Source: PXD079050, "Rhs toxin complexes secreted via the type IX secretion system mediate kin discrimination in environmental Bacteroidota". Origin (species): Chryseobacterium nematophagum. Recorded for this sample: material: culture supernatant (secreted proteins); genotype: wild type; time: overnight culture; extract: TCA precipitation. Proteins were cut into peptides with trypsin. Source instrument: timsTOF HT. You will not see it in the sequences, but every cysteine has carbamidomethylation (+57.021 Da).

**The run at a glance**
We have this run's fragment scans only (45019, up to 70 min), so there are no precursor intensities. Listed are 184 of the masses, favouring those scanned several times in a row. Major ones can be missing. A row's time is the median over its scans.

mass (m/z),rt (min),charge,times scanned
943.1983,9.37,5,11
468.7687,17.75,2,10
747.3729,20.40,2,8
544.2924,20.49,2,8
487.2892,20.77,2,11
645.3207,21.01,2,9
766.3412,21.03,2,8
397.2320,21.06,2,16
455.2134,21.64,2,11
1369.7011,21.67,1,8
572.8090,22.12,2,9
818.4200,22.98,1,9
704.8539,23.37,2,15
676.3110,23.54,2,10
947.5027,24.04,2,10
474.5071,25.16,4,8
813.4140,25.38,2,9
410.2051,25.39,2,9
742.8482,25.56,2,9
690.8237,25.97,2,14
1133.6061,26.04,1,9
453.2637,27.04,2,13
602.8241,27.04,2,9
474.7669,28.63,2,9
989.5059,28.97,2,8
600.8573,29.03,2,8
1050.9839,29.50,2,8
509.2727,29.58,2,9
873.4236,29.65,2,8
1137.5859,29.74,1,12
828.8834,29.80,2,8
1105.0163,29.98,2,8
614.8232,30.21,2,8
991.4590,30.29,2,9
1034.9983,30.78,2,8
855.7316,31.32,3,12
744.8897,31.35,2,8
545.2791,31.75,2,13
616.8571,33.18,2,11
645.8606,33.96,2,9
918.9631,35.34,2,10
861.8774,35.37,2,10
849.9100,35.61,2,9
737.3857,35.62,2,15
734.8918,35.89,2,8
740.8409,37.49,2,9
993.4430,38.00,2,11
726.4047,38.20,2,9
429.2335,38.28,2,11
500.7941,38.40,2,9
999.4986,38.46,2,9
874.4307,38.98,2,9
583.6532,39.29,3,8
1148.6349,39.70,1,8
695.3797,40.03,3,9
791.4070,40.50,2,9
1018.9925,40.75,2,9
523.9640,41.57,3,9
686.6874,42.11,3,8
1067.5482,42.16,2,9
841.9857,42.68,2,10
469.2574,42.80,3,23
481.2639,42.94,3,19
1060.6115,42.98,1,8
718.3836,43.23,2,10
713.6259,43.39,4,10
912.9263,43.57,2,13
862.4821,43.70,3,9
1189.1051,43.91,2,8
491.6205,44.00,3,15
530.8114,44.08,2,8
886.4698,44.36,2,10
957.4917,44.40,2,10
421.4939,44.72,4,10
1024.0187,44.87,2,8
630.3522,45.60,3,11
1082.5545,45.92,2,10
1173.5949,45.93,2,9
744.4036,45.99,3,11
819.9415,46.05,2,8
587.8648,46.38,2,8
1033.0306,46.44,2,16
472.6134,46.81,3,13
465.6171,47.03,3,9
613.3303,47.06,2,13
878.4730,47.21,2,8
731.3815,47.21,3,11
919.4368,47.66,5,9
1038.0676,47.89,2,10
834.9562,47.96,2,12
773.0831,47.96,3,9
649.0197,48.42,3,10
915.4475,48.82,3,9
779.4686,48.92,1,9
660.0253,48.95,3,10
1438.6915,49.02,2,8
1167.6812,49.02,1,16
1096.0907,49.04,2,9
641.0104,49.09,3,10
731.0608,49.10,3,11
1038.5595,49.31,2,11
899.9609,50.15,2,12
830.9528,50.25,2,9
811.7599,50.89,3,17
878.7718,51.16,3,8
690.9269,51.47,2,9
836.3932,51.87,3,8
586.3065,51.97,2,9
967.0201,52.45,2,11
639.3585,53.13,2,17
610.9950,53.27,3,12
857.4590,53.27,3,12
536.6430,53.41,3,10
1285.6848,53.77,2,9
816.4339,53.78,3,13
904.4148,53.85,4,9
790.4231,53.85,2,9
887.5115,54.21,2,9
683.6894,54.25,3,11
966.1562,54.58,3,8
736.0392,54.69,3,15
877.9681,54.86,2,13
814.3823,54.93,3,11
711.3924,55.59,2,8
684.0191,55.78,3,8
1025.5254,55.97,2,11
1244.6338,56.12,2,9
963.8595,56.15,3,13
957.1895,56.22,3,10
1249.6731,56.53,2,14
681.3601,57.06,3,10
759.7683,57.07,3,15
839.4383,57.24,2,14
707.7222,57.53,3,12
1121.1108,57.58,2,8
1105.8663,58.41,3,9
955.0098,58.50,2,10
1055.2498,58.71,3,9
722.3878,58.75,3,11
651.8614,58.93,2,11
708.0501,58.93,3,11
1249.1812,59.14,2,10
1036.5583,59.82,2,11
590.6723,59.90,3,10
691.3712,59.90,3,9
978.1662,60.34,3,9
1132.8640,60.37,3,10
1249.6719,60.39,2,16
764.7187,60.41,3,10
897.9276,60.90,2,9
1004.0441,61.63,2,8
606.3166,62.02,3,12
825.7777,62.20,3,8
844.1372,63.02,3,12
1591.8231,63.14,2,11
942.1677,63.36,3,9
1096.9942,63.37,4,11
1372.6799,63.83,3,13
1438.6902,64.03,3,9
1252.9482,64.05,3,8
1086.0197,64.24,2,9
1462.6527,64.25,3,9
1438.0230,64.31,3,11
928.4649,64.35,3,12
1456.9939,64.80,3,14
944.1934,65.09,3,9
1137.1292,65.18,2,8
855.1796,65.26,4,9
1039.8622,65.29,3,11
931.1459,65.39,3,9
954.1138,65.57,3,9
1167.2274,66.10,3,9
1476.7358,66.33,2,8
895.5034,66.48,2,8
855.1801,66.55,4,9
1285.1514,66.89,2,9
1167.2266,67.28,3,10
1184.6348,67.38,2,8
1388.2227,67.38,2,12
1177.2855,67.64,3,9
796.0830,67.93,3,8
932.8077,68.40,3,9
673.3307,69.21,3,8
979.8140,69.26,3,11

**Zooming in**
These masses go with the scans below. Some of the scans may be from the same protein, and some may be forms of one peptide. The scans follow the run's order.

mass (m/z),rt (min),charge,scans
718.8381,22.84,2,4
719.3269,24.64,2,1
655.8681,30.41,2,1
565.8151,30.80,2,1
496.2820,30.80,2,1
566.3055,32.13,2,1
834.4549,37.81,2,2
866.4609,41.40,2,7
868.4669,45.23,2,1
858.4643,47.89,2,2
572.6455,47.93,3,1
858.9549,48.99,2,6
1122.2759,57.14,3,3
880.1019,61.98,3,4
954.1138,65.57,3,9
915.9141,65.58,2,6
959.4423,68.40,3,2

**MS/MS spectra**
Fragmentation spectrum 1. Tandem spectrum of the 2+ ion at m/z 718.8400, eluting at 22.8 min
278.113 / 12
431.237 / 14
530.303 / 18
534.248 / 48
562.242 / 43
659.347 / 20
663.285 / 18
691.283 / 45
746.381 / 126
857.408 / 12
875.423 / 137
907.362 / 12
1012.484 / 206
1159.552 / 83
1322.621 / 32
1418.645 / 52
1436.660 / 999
Likeliest peptide: GGYFHESEVQGAR (near certain)
Interpreted peaks: {"b3": 278.113, "y4": 431.237, "y5": 530.303, "a5": 534.248, "b5": 562.242, "y6": 659.347, "a6": 663.285, "b6": 691.283, "y7": 746.381, "y8-H2O": 857.408, "y8": 875.423, "b8": 907.362, "y9": 1012.484, "y10": 1159.552, "y11": 1322.621, "precursor": 1436.660}

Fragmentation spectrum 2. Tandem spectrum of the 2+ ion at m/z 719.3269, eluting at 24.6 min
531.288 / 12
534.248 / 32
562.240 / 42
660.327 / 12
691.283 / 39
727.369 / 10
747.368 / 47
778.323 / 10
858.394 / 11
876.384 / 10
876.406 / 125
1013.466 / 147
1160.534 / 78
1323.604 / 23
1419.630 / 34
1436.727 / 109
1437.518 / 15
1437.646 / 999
Relative to scan 1, the neutral mass is about 0.97 Da heavier. Shared peaks include that scan's b5 and b6. Shifted by that mass: that scan's y5 to 531.288, y6 to 660.327, y7 to 747.368, y8 to 876.406, y9 to 1013.466.
Likeliest peptide: GGYFHESEVQ[Deamidated]GAR (very likely)
Interpreted peaks: {"y5": 531.288, "a5": 534.248, "b5": 562.240, "y6": 660.327, "b6": 691.283, "y7": 747.368, "b7": 778.323, "y8-H2O": 858.394, "y8": 876.406, "y9": 1013.466, "y10": 1160.534, "y11": 1323.604, "precursor": 1437.646}

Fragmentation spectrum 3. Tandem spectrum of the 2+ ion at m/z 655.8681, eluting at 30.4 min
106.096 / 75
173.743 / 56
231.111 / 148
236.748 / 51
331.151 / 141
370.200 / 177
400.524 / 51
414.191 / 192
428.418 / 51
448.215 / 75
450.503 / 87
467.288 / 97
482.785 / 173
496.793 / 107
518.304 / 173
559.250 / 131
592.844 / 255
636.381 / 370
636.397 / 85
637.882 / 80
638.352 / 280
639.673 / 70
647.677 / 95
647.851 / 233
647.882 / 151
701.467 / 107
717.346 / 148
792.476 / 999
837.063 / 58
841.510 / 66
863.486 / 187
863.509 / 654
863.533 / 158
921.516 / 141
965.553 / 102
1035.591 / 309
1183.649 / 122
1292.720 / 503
Likeliest peptide: QFATAGVGLKYR (very likely)
Interpreted peaks: {"b4": 448.215, "y9²⁺": 482.785, "y10²⁺": 518.304, "b6-NH3": 559.250, "y5": 636.381, "y7": 792.476, "y8": 863.509, "y10": 1035.591}

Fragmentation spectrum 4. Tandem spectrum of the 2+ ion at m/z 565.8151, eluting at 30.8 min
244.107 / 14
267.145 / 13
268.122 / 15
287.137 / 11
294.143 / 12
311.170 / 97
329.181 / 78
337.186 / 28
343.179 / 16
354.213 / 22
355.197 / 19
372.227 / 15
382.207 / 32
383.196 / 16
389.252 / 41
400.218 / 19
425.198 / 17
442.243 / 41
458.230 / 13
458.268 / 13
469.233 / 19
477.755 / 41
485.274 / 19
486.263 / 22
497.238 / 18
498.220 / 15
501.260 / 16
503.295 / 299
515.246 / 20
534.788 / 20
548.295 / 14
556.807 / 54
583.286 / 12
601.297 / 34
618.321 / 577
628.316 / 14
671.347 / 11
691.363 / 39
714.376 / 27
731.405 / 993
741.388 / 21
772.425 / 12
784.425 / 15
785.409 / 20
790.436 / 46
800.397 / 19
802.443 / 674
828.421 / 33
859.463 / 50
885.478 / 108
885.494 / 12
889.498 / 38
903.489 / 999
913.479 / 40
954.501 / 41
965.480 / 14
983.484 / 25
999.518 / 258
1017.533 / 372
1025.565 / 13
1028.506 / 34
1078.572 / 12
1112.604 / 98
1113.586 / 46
Likeliest peptide: INTALDNTLR (near certain)
Interpreted peaks: {"internal NTA": 287.137, "b3-H2O": 311.170, "b3": 329.181, "y3-NH3": 372.227, "b4-H2O": 382.207, "b4-NH3": 383.196, "y3": 389.252, "b4": 400.218, "y4-NH3": 486.263, "y4": 503.295, "precursor-H2O²⁺": 556.807, "y5-NH3": 601.297, "y5": 618.321, "y6-NH3": 714.376, "y6": 731.405, "y7-H2O": 784.425, "y7-NH3": 785.409, "y7": 802.443, "y8-H2O": 885.478, "y8": 903.489, "y9-H2O": 999.518, "y9": 1017.533}

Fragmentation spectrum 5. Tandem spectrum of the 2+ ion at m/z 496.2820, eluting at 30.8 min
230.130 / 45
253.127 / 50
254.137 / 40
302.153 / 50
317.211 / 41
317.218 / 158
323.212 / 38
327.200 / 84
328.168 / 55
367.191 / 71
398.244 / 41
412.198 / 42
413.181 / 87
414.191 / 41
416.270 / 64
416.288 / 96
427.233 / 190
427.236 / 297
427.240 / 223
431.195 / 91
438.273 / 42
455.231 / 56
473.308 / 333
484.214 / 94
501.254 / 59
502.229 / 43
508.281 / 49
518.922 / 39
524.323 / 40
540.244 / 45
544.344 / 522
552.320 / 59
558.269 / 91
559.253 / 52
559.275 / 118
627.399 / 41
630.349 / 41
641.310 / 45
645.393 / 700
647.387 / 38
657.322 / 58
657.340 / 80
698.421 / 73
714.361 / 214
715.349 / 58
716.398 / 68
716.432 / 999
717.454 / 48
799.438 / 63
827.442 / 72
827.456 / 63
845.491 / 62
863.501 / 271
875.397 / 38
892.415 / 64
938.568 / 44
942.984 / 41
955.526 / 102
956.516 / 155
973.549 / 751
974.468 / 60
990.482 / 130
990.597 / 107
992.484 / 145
Against scan 3, this peptide measures about 319.17 Da lighter. Shifted by that mass: that scan's y5 to 317.218 (y3 here), y7 to 473.308 (y5 here), y8 to 544.344 (y6 here), y10 to 716.432 (y8 here).
Likeliest peptide: QFATAGVGLK (near certain)
Interpreted peaks: {"y3": 317.218, "internal GVGL": 327.200, "y4": 416.288, "b4-NH3": 431.195, "y5": 473.308, "b5-NH3": 502.229, "y6": 544.344, "b6-H2O": 558.269, "b6-NH3": 559.253, "y7": 645.393, "b7-H2O": 657.340, "y8-H2O": 698.421, "b8-H2O": 714.361, "y8": 716.432, "b9-H2O": 827.442, "y9-H2O": 845.491, "y9": 863.501}

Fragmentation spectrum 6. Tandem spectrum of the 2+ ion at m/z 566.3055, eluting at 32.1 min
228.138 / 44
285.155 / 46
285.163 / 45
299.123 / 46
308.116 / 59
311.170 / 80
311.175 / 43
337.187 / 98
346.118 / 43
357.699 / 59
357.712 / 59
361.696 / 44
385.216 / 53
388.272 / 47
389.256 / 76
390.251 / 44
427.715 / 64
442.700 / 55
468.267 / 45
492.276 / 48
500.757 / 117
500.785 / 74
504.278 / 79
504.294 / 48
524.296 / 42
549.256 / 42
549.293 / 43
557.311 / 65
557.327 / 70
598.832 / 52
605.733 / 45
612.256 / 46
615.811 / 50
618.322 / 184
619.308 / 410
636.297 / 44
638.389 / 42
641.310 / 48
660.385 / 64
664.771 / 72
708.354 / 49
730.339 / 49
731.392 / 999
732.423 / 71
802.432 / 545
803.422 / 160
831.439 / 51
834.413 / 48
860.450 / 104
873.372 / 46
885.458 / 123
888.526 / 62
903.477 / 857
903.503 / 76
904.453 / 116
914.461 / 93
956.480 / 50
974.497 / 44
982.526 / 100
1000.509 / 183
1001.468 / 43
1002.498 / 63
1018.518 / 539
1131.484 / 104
Against scan 4, the neutral mass is about 0.98 Da heavier. Shared peaks include scan 4's y3. Shifted by that mass: that scan's y4 to 504.278, y5 to 619.308, y7 to 803.422, y9 to 1018.518.
Likeliest peptide: INTALDN[Deamidated]TLR (very likely)
Interpreted peaks: {"b2": 228.138, "b3-H2O": 311.170, "y6-H2O²⁺": 357.699, "y3": 389.256, "y9-H2O²⁺": 500.757, "y4": 504.278, "y5": 619.308, "y7": 803.422, "y9-H2O": 1000.509, "y9": 1018.518}

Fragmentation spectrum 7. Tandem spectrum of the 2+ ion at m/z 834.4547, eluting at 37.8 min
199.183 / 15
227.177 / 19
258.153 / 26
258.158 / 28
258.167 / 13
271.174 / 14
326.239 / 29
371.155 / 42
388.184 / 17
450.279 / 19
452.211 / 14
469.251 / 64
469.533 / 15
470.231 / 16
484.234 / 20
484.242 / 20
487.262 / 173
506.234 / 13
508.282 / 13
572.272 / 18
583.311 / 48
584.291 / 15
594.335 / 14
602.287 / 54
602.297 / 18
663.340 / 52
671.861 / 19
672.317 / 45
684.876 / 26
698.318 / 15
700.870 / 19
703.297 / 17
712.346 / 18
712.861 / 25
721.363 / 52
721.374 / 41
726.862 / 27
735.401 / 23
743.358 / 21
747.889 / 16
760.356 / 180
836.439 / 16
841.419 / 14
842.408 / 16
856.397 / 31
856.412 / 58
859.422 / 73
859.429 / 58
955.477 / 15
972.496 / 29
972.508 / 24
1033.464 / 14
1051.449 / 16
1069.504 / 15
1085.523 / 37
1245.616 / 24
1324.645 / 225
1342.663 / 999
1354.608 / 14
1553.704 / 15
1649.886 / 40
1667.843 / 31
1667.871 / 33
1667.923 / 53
Likeliest peptide: LLVPGSELVGTDPNTR (near certain)
Interpreted peaks: {"a2": 199.183, "b2": 227.177, "y2-H2O": 258.158, "b3": 326.239, "internal PGSE": 371.155, "y4-H2O": 469.251, "y4-NH3": 470.231, "internal PGSEL": 484.242, "y4": 487.262, "internal PGSELV": 583.311, "y5": 602.287, "y14-NH3²⁺": 712.861, "y14²⁺": 721.363, "y7": 760.356, "y8-H2O": 841.419, "y8-NH3": 842.408, "y8": 859.429, "y9-NH3": 955.477, "y9": 972.508, "y12": 1245.616, "y13-H2O": 1324.645, "y13": 1342.663}

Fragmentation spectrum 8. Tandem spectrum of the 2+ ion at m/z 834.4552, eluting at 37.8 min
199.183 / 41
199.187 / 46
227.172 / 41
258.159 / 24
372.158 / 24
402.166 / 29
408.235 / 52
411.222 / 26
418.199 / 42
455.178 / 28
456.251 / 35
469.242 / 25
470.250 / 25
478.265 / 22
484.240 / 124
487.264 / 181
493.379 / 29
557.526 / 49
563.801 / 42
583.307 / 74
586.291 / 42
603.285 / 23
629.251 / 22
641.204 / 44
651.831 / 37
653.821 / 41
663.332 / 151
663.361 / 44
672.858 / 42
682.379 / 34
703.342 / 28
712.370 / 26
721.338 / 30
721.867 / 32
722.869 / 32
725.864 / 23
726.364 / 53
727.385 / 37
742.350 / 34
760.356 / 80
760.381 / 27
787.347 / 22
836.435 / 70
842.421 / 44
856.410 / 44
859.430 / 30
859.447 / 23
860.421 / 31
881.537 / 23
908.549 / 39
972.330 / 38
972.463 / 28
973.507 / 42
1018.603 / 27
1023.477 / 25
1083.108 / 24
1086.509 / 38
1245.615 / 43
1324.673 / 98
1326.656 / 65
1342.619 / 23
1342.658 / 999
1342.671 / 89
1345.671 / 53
The same precursor as scan 7 and at about the same time. Recurring here: that scan's b2, y4, y7, y8, y12 and y13.
Likeliest peptide: LLVPGSELVGTDPNTR (very likely)
Interpreted peaks: {"a2": 199.183, "b2": 227.172, "y2-H2O": 258.159, "y4-H2O": 469.242, "internal PGSEL": 484.240, "y4": 487.264, "internal PGSELV": 583.307, "y11-NH3²⁺": 586.291, "y13-NH3²⁺": 663.332, "y6": 703.342, "y14-H2O²⁺": 712.370, "y7-H2O": 742.350, "y7": 760.356, "y8": 859.430, "b9": 908.549, "y12": 1245.615, "y13-H2O": 1324.673, "y13": 1342.658}

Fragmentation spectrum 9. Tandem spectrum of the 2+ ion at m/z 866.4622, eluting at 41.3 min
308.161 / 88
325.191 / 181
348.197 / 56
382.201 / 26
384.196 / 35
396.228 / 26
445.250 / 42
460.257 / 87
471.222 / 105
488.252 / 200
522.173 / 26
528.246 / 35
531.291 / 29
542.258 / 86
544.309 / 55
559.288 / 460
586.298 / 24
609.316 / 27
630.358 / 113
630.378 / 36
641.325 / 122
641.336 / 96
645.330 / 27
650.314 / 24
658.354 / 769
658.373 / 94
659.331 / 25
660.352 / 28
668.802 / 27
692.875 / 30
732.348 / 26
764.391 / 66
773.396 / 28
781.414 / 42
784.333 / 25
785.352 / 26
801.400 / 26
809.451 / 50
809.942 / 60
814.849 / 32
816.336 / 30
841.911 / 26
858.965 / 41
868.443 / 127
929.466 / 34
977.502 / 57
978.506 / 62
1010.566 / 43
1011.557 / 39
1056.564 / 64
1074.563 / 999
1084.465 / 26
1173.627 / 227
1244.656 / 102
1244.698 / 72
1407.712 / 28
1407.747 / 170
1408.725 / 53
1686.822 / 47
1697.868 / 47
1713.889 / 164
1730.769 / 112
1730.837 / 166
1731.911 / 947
Likeliest peptide: NPIYAVPNVGVM[Oxidation]SGIGK (very likely)
Interpreted peaks: {"b3-NH3": 308.161, "b3": 325.191, "a4": 460.257, "b4-NH3": 471.222, "b4": 488.252, "a5": 531.291, "b5-NH3": 542.258, "y6-CH4SO": 544.309, "b5": 559.288, "a6": 630.358, "b6-NH3": 641.325, "b6": 658.354, "y8": 764.391, "y16²⁺": 809.451, "y10": 977.502, "y10 isotope": 978.506, "y11-CH4SO": 1010.566, "y11-H2O": 1056.564, "y11": 1074.563, "y12": 1173.627, "y13": 1244.656, "y14": 1407.747, "precursor": 1731.911}

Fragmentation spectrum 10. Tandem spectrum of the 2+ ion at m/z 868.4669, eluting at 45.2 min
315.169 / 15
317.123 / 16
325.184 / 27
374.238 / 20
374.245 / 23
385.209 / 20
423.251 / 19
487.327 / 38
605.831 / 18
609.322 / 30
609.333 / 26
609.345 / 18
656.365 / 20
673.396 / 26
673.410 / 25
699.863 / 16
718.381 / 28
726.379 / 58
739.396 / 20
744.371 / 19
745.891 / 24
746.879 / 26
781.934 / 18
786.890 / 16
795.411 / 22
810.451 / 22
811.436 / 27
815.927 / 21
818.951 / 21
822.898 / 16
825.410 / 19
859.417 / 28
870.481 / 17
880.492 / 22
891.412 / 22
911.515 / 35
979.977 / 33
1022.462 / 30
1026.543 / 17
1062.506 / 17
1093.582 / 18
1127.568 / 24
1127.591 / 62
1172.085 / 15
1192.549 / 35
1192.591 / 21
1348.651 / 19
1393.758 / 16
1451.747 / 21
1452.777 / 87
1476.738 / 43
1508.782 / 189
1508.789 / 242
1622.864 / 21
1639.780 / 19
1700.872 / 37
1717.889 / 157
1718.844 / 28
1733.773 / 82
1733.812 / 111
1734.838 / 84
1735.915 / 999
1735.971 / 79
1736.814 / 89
Likeliest peptide: GGIGPNLTDTHWINIK (near certain)
Interpreted peaks: {"y3": 374.238, "y4": 487.327, "b7": 609.333, "y5-NH3": 656.365, "y5": 673.410, "y12²⁺": 726.379, "y13-H2O²⁺": 745.891, "b15-NH3²⁺": 786.890, "b15²⁺": 795.411, "y6": 810.451, "y14²⁺": 811.436, "b9": 825.410, "y7": 911.515, "y8": 1026.543, "y9": 1127.591, "y12": 1451.747, "b14": 1476.738, "y13": 1508.782, "precursor": 1735.915}

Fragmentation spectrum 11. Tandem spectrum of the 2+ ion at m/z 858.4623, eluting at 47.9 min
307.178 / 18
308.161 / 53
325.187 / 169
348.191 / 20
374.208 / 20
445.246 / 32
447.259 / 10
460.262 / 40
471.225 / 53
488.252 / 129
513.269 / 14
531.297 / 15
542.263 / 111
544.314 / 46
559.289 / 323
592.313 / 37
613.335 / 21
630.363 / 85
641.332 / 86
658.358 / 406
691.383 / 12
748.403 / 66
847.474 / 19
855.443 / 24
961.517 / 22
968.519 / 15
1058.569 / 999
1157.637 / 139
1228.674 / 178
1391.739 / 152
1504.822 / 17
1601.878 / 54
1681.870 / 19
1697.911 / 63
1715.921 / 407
Against scan 9, this peptide measures about 16.00 Da lighter. Shared peaks include that scan's b3, b4, b5 and b6. Shifted by that mass: scan 9's y8 to 748.403, y10 to 961.517, y11 to 1058.569, y12 to 1157.637, y13 to 1228.674.
Likeliest peptide: NPIYAVPNVGVMSGIGK (near certain)
Interpreted peaks: {"b3-H2O": 307.178, "b3-NH3": 308.161, "b3": 325.187, "internal IYA": 348.191, "internal PIY": 374.208, "internal PIYA": 445.246, "internal IYAV": 447.259, "b4-NH3": 471.225, "b4": 488.252, "a5": 531.297, "b5-NH3": 542.263, "internal PIYAV": 544.314, "b5": 559.289, "y6": 592.313, "a6": 630.363, "b6-NH3": 641.332, "b6": 658.358, "y7": 691.383, "y8": 748.403, "y9": 847.474, "y10": 961.517, "b9": 968.519, "y11": 1058.569, "y12": 1157.637, "y13": 1228.674, "y14": 1391.739, "y15": 1504.822, "y16": 1601.878, "precursor": 1715.921}

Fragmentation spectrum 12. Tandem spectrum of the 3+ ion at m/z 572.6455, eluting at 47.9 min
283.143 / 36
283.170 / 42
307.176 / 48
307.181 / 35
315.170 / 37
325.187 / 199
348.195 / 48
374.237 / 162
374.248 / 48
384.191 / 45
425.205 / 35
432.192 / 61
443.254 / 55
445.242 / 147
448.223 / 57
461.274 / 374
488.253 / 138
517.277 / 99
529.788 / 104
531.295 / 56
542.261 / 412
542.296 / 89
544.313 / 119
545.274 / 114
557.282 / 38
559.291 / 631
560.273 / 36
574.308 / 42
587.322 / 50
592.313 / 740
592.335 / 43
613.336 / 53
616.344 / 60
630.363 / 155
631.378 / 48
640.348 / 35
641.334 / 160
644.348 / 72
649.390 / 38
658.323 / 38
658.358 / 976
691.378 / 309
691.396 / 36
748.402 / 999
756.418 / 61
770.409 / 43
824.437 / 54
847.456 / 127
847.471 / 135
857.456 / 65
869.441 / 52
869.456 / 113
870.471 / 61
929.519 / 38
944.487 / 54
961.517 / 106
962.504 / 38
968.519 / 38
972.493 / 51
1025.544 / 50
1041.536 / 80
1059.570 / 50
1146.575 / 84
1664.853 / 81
Same neutral mass as scan 11, in a different charge state and at about the same time. Recurring here: that scan's b5, b6, b9, y6, y7, y8, y9 and y10.
Likeliest peptide: NPIYAVPNVGVMSGIGK (near certain)
Interpreted peaks: {"b3-H2O": 307.176, "b3": 325.187, "internal IYA": 348.195, "y4": 374.237, "internal PIYA": 445.242, "y5": 461.274, "b4": 488.253, "y11²⁺": 529.788, "a5": 531.295, "b5-NH3": 542.261, "internal PIYAV": 544.313, "b5": 559.291, "y6-H2O": 574.308, "y6": 592.313, "a6": 630.363, "b6-H2O": 640.348, "b6-NH3": 641.334, "b6": 658.358, "y7": 691.378, "y8": 748.402, "y9": 847.471, "b8": 869.456, "y10-NH3": 944.487, "y10": 961.517, "b9": 968.519, "b10": 1025.544, "y11-NH3": 1041.536}

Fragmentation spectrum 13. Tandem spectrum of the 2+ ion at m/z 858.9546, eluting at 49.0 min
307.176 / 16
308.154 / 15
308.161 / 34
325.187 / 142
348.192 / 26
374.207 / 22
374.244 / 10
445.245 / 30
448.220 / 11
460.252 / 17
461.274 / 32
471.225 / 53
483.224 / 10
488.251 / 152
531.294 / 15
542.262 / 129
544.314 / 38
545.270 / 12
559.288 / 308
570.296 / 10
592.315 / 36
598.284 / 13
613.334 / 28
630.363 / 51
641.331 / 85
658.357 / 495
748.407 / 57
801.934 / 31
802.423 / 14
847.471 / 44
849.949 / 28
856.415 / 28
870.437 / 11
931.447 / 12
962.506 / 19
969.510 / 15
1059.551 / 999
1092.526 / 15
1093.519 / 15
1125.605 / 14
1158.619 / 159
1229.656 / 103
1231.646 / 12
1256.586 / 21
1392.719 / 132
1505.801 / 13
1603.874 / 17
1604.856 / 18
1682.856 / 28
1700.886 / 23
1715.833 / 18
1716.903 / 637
Against scan 12, the neutral mass is about 0.98 Da heavier. Shared peaks include that scan's b4, b5, b6, y4, y5, y6, y8 and y9. Shifted by that mass: scan 12's b8 to 870.437, b9 to 969.510, y10 to 962.506.
Likeliest peptide: NPIYAVPN[Deamidated]VGVMSGIGK (near certain)
Interpreted peaks: {"b3-H2O": 307.176, "b3-NH3": 308.161, "b3": 325.187, "internal IYA": 348.192, "internal PIY": 374.207, "y4": 374.244, "internal PIYA": 445.245, "y5": 461.274, "b4-NH3": 471.225, "b4": 488.251, "a5": 531.294, "b5-NH3": 542.262, "internal PIYAV": 544.314, "b5": 559.288, "y6": 592.315, "a6": 630.363, "b6-NH3": 641.331, "b6": 658.357, "y8": 748.407, "y16²⁺": 801.934, "y9": 847.471, "precursor-H2O²⁺": 849.949, "b8": 870.437, "y10": 962.506, "b9": 969.510, "y11": 1059.551, "b11": 1125.605, "y12": 1158.619, "y13": 1229.656, "y14": 1392.719, "y15": 1505.801, "precursor": 1716.903}

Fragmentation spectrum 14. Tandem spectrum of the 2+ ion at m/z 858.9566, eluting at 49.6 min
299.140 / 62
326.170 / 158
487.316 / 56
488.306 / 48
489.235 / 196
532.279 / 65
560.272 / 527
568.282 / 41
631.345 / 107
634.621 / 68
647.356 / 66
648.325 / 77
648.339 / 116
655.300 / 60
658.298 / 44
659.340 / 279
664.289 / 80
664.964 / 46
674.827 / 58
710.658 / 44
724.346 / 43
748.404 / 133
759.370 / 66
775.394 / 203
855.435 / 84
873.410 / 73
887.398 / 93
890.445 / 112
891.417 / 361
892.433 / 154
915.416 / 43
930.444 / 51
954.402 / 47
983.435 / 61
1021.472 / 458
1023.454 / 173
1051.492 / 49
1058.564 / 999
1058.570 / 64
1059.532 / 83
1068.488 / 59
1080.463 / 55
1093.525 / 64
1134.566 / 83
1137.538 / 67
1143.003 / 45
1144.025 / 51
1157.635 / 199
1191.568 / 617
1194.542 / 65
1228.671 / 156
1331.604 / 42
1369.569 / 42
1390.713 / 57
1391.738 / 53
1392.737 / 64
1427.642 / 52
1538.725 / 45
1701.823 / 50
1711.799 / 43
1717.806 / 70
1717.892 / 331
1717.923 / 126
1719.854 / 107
Against scan 12, the neutral mass is about 0.98 Da heavier. The peaks in common include that scan's y8. Moved by the same mass: scan 12's b3 to 326.170, b4 to 489.235, b5 to 560.272, b6 to 659.340.
Likeliest peptide: N[Deamidated]PIYAVPNVGVMSGIGK (very likely)
Interpreted peaks: {"b3": 326.170, "b4": 489.235, "a5": 532.279, "b5": 560.272, "a6": 631.345, "b6": 659.340, "y8": 748.404, "y11": 1058.564, "y12": 1157.635, "y13": 1228.671, "y14": 1391.738, "y14 isotope": 1392.737}

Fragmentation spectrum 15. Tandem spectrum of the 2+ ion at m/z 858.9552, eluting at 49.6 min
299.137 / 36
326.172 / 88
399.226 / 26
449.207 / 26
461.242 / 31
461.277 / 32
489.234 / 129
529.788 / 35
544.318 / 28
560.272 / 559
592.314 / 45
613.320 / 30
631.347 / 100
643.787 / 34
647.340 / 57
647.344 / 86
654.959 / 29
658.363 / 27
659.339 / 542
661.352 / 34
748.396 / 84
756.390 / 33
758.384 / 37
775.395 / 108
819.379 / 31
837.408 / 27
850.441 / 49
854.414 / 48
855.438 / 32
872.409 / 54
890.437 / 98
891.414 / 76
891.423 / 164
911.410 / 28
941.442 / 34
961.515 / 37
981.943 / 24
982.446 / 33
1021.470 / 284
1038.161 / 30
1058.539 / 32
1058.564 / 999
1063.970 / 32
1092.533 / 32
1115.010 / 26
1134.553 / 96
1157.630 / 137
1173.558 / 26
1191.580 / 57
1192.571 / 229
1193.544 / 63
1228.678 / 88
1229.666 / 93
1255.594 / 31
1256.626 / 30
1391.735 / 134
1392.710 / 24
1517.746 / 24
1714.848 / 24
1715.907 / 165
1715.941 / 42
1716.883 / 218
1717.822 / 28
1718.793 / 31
The same precursor as scan 13. A modification may sit on another residue here, which would move the fragments between the two sites. Shared peaks include that scan's y5, y6 and y8.
Likeliest peptide: N[Deamidated]PIYAVPNVGVMSGIGK (very likely)
Interpreted peaks: {"b3": 326.172, "a4": 461.242, "y5": 461.277, "b4": 489.234, "y11²⁺": 529.788, "b5": 560.272, "y6": 592.314, "a6": 631.347, "b6": 659.339, "y8": 748.396, "b7": 756.390, "precursor-NH3²⁺": 850.441, "y10": 961.515, "y11": 1058.564, "y12": 1157.630, "y13": 1228.678, "b12": 1256.626, "y14": 1391.735}

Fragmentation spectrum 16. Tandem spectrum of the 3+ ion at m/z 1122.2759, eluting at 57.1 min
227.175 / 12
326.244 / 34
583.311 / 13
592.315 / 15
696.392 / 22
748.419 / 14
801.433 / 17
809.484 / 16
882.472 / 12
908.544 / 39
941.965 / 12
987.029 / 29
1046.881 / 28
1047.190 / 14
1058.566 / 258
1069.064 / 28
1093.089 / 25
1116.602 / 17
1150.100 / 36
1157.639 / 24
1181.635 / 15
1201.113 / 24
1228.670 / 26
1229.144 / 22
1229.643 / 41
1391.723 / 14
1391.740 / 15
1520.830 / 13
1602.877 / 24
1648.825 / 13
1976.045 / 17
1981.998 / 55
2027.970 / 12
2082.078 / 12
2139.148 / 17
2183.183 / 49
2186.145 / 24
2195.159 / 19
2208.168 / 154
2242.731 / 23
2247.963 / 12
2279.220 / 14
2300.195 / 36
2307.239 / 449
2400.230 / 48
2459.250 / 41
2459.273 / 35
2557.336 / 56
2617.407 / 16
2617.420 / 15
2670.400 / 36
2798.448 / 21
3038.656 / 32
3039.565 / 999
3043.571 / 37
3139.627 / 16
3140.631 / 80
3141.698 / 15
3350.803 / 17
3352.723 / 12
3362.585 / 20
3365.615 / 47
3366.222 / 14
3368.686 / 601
Against scan 12, the neutral mass is about 1648.89 Da heavier. Shared peaks include that scan's y6. Moved by the same mass: scan 12's b5 to 2208.168 (b21 here), b6 to 2307.239 (b22 here), b9 to 2617.407 (b25 here).
Likeliest peptide: LLVPGSELVGTDPNTRNPIYAVPNVGVMSGIGK (near certain)
Interpreted peaks: {"b2": 227.175, "b3": 326.244, "internal PGSELV": 583.311, "y6": 592.315, "b7": 696.392, "y16²⁺": 801.433, "b8": 809.484, "b17²⁺": 882.472, "b9": 908.544, "y19²⁺": 987.029, "y31³⁺": 1046.881, "y11": 1058.566, "b20²⁺": 1069.064, "precursor-NH3³⁺": 1116.602, "y22²⁺": 1150.100, "y12": 1157.639, "b12": 1181.635, "y13": 1228.670, "y24²⁺": 1229.144, "y24²⁺ isotope": 1229.643, "y14": 1391.740, "b21": 2208.168, "b22": 2307.239, "y23": 2400.230, "b25": 2617.407, "y27": 2798.448, "y30": 3039.565}

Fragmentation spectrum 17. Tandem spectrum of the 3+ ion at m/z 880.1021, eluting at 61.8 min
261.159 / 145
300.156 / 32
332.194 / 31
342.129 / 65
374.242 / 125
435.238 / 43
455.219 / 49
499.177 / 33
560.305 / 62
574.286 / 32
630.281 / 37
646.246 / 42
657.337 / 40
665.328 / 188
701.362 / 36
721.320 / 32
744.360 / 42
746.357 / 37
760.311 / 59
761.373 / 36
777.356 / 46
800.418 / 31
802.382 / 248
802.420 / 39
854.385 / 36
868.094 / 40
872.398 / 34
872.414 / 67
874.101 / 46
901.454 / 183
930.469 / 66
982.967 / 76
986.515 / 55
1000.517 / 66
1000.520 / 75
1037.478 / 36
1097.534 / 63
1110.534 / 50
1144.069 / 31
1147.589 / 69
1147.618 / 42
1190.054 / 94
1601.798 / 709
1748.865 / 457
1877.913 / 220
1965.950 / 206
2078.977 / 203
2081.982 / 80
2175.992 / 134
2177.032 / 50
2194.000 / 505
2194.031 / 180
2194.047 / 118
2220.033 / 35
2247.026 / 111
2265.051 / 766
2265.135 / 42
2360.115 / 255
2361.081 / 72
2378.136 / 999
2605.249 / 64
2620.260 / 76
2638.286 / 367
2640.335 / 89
Likeliest peptide: FLLADNSEFPEDLFVVHTEYPR (near certain)
Interpreted peaks: {"b2": 261.159, "internal LAD": 300.156, "internal PED": 342.129, "b3": 374.242, "y3": 435.238, "b5": 560.305, "b6-NH3": 657.337, "y5": 665.328, "b7-NH3": 744.360, "b7": 761.373, "y6": 802.382, "b8-H2O": 872.414, "precursor-H2O³⁺": 874.101, "y7": 901.454, "y15-H2O²⁺": 930.469, "y16²⁺": 982.967, "y8": 1000.520, "b9": 1037.478, "y9": 1147.589, "y13": 1601.798, "y14": 1748.865, "y15": 1877.913, "y17": 2078.977, "y18-H2O": 2175.992, "y18": 2194.000, "y19-H2O": 2247.026, "y19": 2265.051, "y20-H2O": 2360.115, "y20-NH3": 2361.081, "y20": 2378.136, "precursor": 2638.286}

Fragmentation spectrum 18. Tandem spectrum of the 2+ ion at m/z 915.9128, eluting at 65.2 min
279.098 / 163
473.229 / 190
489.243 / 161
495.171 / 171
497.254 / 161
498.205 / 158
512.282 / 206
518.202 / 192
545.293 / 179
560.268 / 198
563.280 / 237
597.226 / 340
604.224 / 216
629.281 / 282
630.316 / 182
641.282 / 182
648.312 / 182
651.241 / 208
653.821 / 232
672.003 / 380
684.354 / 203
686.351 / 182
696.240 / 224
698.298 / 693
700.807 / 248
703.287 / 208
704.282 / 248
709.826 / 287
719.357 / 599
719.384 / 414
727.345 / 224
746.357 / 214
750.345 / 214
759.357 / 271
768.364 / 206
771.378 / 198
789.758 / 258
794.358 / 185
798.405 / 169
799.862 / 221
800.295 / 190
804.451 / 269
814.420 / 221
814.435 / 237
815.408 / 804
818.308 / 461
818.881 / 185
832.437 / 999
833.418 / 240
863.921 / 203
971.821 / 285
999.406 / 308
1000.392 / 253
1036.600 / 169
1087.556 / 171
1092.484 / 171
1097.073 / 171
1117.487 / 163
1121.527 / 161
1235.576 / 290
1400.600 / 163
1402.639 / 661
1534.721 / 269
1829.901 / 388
Likeliest peptide: FGLTWNIGEDTSNVDY (very likely)
Interpreted peaks: {"y2-H2O": 279.098, "y6": 698.298, "b6": 719.357, "b7-H2O": 814.420, "b7-NH3": 815.408, "b7": 832.437, "y9": 999.406, "b14": 1534.721}

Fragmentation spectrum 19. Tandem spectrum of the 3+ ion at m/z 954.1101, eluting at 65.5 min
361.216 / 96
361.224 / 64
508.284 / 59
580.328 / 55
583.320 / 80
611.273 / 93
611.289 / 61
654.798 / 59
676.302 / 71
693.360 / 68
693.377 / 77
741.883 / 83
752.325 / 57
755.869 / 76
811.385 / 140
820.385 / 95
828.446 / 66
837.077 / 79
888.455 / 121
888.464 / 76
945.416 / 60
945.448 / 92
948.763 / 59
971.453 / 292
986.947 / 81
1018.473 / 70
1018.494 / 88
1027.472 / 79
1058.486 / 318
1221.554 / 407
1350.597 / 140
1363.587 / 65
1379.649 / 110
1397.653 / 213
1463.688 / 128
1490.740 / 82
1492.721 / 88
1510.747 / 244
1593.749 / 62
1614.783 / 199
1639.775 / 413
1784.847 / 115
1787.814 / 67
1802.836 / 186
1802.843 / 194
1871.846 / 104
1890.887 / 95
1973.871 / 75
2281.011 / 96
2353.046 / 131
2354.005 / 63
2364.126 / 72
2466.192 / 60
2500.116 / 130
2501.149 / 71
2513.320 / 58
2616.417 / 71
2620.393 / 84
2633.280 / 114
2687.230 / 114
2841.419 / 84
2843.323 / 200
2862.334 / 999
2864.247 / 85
Likeliest peptide: SFKNPNSIMYSGALEYSYDNAFSVR (very likely)
Interpreted peaks: {"y3": 361.216, "y4": 508.284, "y10²⁺": 611.273, "b12-H2O²⁺": 654.798, "y6": 693.360, "b14²⁺": 755.869, "b15-H2O²⁺": 811.385, "b15²⁺": 820.385, "b8": 888.455, "b17²⁺": 945.448, "y8": 971.453, "y17²⁺": 986.947, "b18-NH3²⁺": 1018.473, "y9": 1058.486, "y10": 1221.554, "y11": 1350.597, "b13-H2O": 1379.649, "b13": 1397.653, "y12": 1463.688, "b14-H2O": 1492.721, "b14": 1510.747, "b15": 1639.775, "b16-H2O": 1784.847, "b16": 1802.843, "b17-H2O": 1871.846, "b21": 2353.046, "b22": 2500.116}

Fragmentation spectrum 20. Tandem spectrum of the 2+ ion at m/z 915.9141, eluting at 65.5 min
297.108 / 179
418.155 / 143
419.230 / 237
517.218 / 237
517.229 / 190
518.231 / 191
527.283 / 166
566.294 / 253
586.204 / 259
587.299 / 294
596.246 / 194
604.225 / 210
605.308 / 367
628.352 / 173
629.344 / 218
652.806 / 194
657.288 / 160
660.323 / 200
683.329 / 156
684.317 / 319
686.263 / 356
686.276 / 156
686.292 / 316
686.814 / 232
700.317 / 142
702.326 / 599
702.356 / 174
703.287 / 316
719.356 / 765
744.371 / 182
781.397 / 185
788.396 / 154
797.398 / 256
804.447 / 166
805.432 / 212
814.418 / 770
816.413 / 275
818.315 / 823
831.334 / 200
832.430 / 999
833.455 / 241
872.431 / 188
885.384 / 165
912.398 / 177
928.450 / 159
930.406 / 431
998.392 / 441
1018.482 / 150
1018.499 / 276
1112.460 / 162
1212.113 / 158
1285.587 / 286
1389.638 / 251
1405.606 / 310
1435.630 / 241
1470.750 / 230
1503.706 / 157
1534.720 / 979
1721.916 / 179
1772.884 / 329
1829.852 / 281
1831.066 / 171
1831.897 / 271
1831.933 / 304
The same precursor as scan 18 and at about the same time. Shared peaks include scan 18's b6, b7 and b14.
Likeliest peptide: FGLTWNIGEDTSNVDY (very likely)
Interpreted peaks: {"y2": 297.108, "internal DTSN": 418.155, "b4": 419.230, "b5-H2O": 587.299, "b5": 605.308, "b6-NH3": 702.326, "b6": 719.356, "b7-H2O": 814.418, "b7": 832.430, "b8-NH3": 872.431, "b9": 1018.499, "y10": 1112.460, "b13": 1435.630, "b14": 1534.720}

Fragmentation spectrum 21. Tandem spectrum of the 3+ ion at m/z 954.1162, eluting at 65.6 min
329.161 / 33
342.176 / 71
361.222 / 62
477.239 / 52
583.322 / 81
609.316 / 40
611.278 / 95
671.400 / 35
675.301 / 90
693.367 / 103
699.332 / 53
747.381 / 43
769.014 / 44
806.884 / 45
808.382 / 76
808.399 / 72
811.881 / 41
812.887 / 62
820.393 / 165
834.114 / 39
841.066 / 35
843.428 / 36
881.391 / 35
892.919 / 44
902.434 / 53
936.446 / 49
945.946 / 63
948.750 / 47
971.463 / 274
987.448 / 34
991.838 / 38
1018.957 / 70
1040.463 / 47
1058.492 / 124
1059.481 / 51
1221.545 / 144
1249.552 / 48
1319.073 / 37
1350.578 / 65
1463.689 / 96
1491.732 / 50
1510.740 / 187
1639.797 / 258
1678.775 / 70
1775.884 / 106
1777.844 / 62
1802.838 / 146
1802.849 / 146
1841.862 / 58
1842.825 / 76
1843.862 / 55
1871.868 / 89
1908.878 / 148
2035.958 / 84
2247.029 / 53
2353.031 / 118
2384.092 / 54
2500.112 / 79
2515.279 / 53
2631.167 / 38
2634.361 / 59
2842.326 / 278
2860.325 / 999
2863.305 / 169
The same precursor as scan 19 and at about the same time. Shared peaks include scan 19's y3, y6, y8, y9, y10, y10²⁺, y11 and y12.
Likeliest peptide: SFKNPNSIMYSGALEYSYDNAFSVR (near certain)
Interpreted peaks: {"y3": 361.222, "b4": 477.239, "y10²⁺": 611.278, "y6": 693.367, "b13²⁺": 699.332, "y7": 808.399, "b15-NH3²⁺": 811.881, "b15²⁺": 820.393, "b16-H2O²⁺": 892.919, "b17-H2O²⁺": 936.446, "y8": 971.463, "y9-H2O": 1040.463, "y9": 1058.492, "y10": 1221.545, "y22²⁺": 1249.552, "y11": 1350.578, "y12": 1463.689, "b14": 1510.740, "b15": 1639.797, "y15": 1678.775, "b16": 1802.838, "y16": 1841.862, "b17-H2O": 1871.868, "b21": 2353.031, "y21": 2384.092, "b22": 2500.112, "precursor": 2860.325}

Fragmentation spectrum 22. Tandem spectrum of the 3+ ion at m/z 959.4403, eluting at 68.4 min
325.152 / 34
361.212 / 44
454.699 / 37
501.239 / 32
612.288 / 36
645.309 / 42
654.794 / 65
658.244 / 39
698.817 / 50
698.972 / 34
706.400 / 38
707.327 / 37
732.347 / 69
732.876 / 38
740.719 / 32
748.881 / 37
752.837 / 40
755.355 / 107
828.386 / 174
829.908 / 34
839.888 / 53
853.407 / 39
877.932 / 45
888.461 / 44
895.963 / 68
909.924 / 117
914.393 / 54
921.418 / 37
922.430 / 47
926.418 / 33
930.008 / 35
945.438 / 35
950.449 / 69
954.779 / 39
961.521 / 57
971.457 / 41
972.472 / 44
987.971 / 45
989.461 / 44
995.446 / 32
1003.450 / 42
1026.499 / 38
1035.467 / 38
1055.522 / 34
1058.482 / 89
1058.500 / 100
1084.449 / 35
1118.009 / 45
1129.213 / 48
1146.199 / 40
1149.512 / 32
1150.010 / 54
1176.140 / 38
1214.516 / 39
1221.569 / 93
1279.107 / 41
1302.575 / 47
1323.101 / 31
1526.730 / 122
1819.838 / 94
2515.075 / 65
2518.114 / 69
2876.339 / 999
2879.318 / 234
Compared with scan 21, the neutral mass is about 15.97 Da heavier. The peaks in common include that scan's y3, y8, y9 and y10. Moved by the same mass, divided by the ion's charge: that scan's b13²⁺ to 707.327, b14 to 1526.730, b15²⁺ to 828.386.
Likeliest peptide: SFKNPNSIM[Oxidation]YSGALEYSYDNAFSVR (very likely)
Interpreted peaks: {"y3": 361.212, "b13-NH3²⁺": 698.817, "b13²⁺": 707.327, "y12²⁺": 732.347, "b14-NH3²⁺": 755.355, "b15²⁺": 828.386, "y15²⁺": 839.888, "b8": 888.461, "b16²⁺": 909.924, "y16²⁺": 921.418, "y8": 971.457, "y9": 1058.482, "b20²⁺": 1149.512, "b20²⁺ isotope": 1150.010, "y10": 1221.569, "b14": 1526.730}

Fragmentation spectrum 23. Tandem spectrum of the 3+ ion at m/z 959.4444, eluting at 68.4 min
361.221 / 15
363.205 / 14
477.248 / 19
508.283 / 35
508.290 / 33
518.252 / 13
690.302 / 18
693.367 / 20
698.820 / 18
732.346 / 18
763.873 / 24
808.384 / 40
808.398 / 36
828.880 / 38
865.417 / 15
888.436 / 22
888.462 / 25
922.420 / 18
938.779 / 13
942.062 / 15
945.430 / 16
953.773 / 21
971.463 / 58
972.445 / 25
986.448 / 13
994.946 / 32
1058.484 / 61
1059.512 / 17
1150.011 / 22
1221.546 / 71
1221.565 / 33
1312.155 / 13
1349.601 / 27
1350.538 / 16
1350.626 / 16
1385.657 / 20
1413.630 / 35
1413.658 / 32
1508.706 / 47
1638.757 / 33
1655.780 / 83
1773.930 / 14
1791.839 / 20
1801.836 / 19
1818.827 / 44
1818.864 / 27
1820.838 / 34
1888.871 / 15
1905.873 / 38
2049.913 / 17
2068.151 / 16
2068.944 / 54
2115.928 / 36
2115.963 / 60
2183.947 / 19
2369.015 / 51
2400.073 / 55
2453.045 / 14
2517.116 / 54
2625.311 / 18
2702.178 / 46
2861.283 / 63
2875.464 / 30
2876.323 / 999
Same precursor as scan 22 and at about the same time. The peaks in common include scan 22's b8, y3, y8, y9, y10 and y12²⁺.
Likeliest peptide: SFKNPNSIM[Oxidation]YSGALEYSYDNAFSVR (near certain)
Interpreted peaks: {"y3": 361.221, "b3": 363.205, "b4": 477.248, "y4": 508.290, "b9²⁺": 518.252, "y6": 693.367, "b13-NH3²⁺": 698.820, "y12²⁺": 732.346, "b14²⁺": 763.873, "y7": 808.398, "b8": 888.462, "precursor-NH3³⁺": 953.773, "y8": 971.463, "y17²⁺": 994.946, "y9": 1058.484, "y10": 1221.546, "a13": 1385.657, "b13": 1413.658, "b15-NH3": 1638.757, "b15": 1655.780, "b16-NH3": 1801.836, "b16": 1818.827, "b17-NH3": 1888.871, "b17": 1905.873, "b18": 2068.944, "b19": 2183.947, "y21": 2400.073, "precursor": 2876.323}

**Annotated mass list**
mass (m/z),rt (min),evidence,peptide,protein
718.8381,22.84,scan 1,GGYFHESEVQGAR,Type IX secretion system protein PorV domain-containing protein (A0A3M7LDE2)
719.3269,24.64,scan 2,GGYFHESEVQ[Deamidated]GAR,Type IX secretion system protein PorV domain-containing protein (A0A3M7LDE2)
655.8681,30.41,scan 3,QFATAGVGLKYR,Type IX secretion system protein PorV domain-containing protein (A0A3M7LDE2)
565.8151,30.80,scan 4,INTALDNTLR,Type IX secretion system protein PorV domain-containing protein (A0A3M7LDE2)
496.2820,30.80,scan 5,QFATAGVGLK,Type IX secretion system protein PorV domain-containing protein (A0A3M7LDE2)
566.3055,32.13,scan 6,INTALDN[Deamidated]TLR,Type IX secretion system protein PorV domain-containing protein (A0A3M7LDE2)
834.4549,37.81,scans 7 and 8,LLVPGSELVGTDPNTR,Type IX secretion system protein PorV domain-containing protein (A0A3M7LDE2)
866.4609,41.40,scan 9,NPIYAVPNVGVM[Oxidation]SGIGK,Type IX secretion system protein PorV domain-containing protein (A0A3M7LDE2)
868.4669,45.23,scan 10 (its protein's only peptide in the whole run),GGIGPNLTDTHWINIK,Cytochrome C (A0A3M7L5I2) (rests on one peptide)
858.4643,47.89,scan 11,NPIYAVPNVGVMSGIGK,Type IX secretion system protein PorV domain-containing protein (A0A3M7LDE2)
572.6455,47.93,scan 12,NPIYAVPNVGVMSGIGK,Type IX secretion system protein PorV domain-containing protein (A0A3M7LDE2)
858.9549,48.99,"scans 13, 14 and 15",NPIYAVPN[Deamidated]VGVMSGIGK,Type IX secretion system protein PorV domain-containing protein (A0A3M7LDE2)
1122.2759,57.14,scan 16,LLVPGSELVGTDPNTRNPIYAVPNVGVMSGIGK,Type IX secretion system protein PorV domain-containing protein (A0A3M7LDE2)
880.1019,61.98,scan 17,FLLADNSEFPEDLFVVHTEYPR,Uncharacterized protein (A0A3M7TKH7)
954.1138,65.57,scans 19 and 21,SFKNPNSIMYSGALEYSYDNAFSVR,Type IX secretion system protein PorV domain-containing protein (A0A3M7LDE2)
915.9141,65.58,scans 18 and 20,FGLTWNIGEDTSNVDY,Type IX secretion system protein PorV domain-containing protein (A0A3M7LDE2)
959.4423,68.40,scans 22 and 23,SFKNPNSIM[Oxidation]YSGALEYSYDNAFSVR,Type IX secretion system protein PorV domain-containing protein (A0A3M7LDE2)

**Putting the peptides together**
- Scans 1, 2, 3, 4, 5, 6, 7, 8, 9, 11, 12, 13, 14, 15, 16, 18, 19, 20, 21, 22 and 23: 9 peptides of Type IX secretion system protein PorV domain-containing protein (D1631_08170, A0A3M7LDE2). These scans cover residues 265-347 and 362-387 of its 387 residues.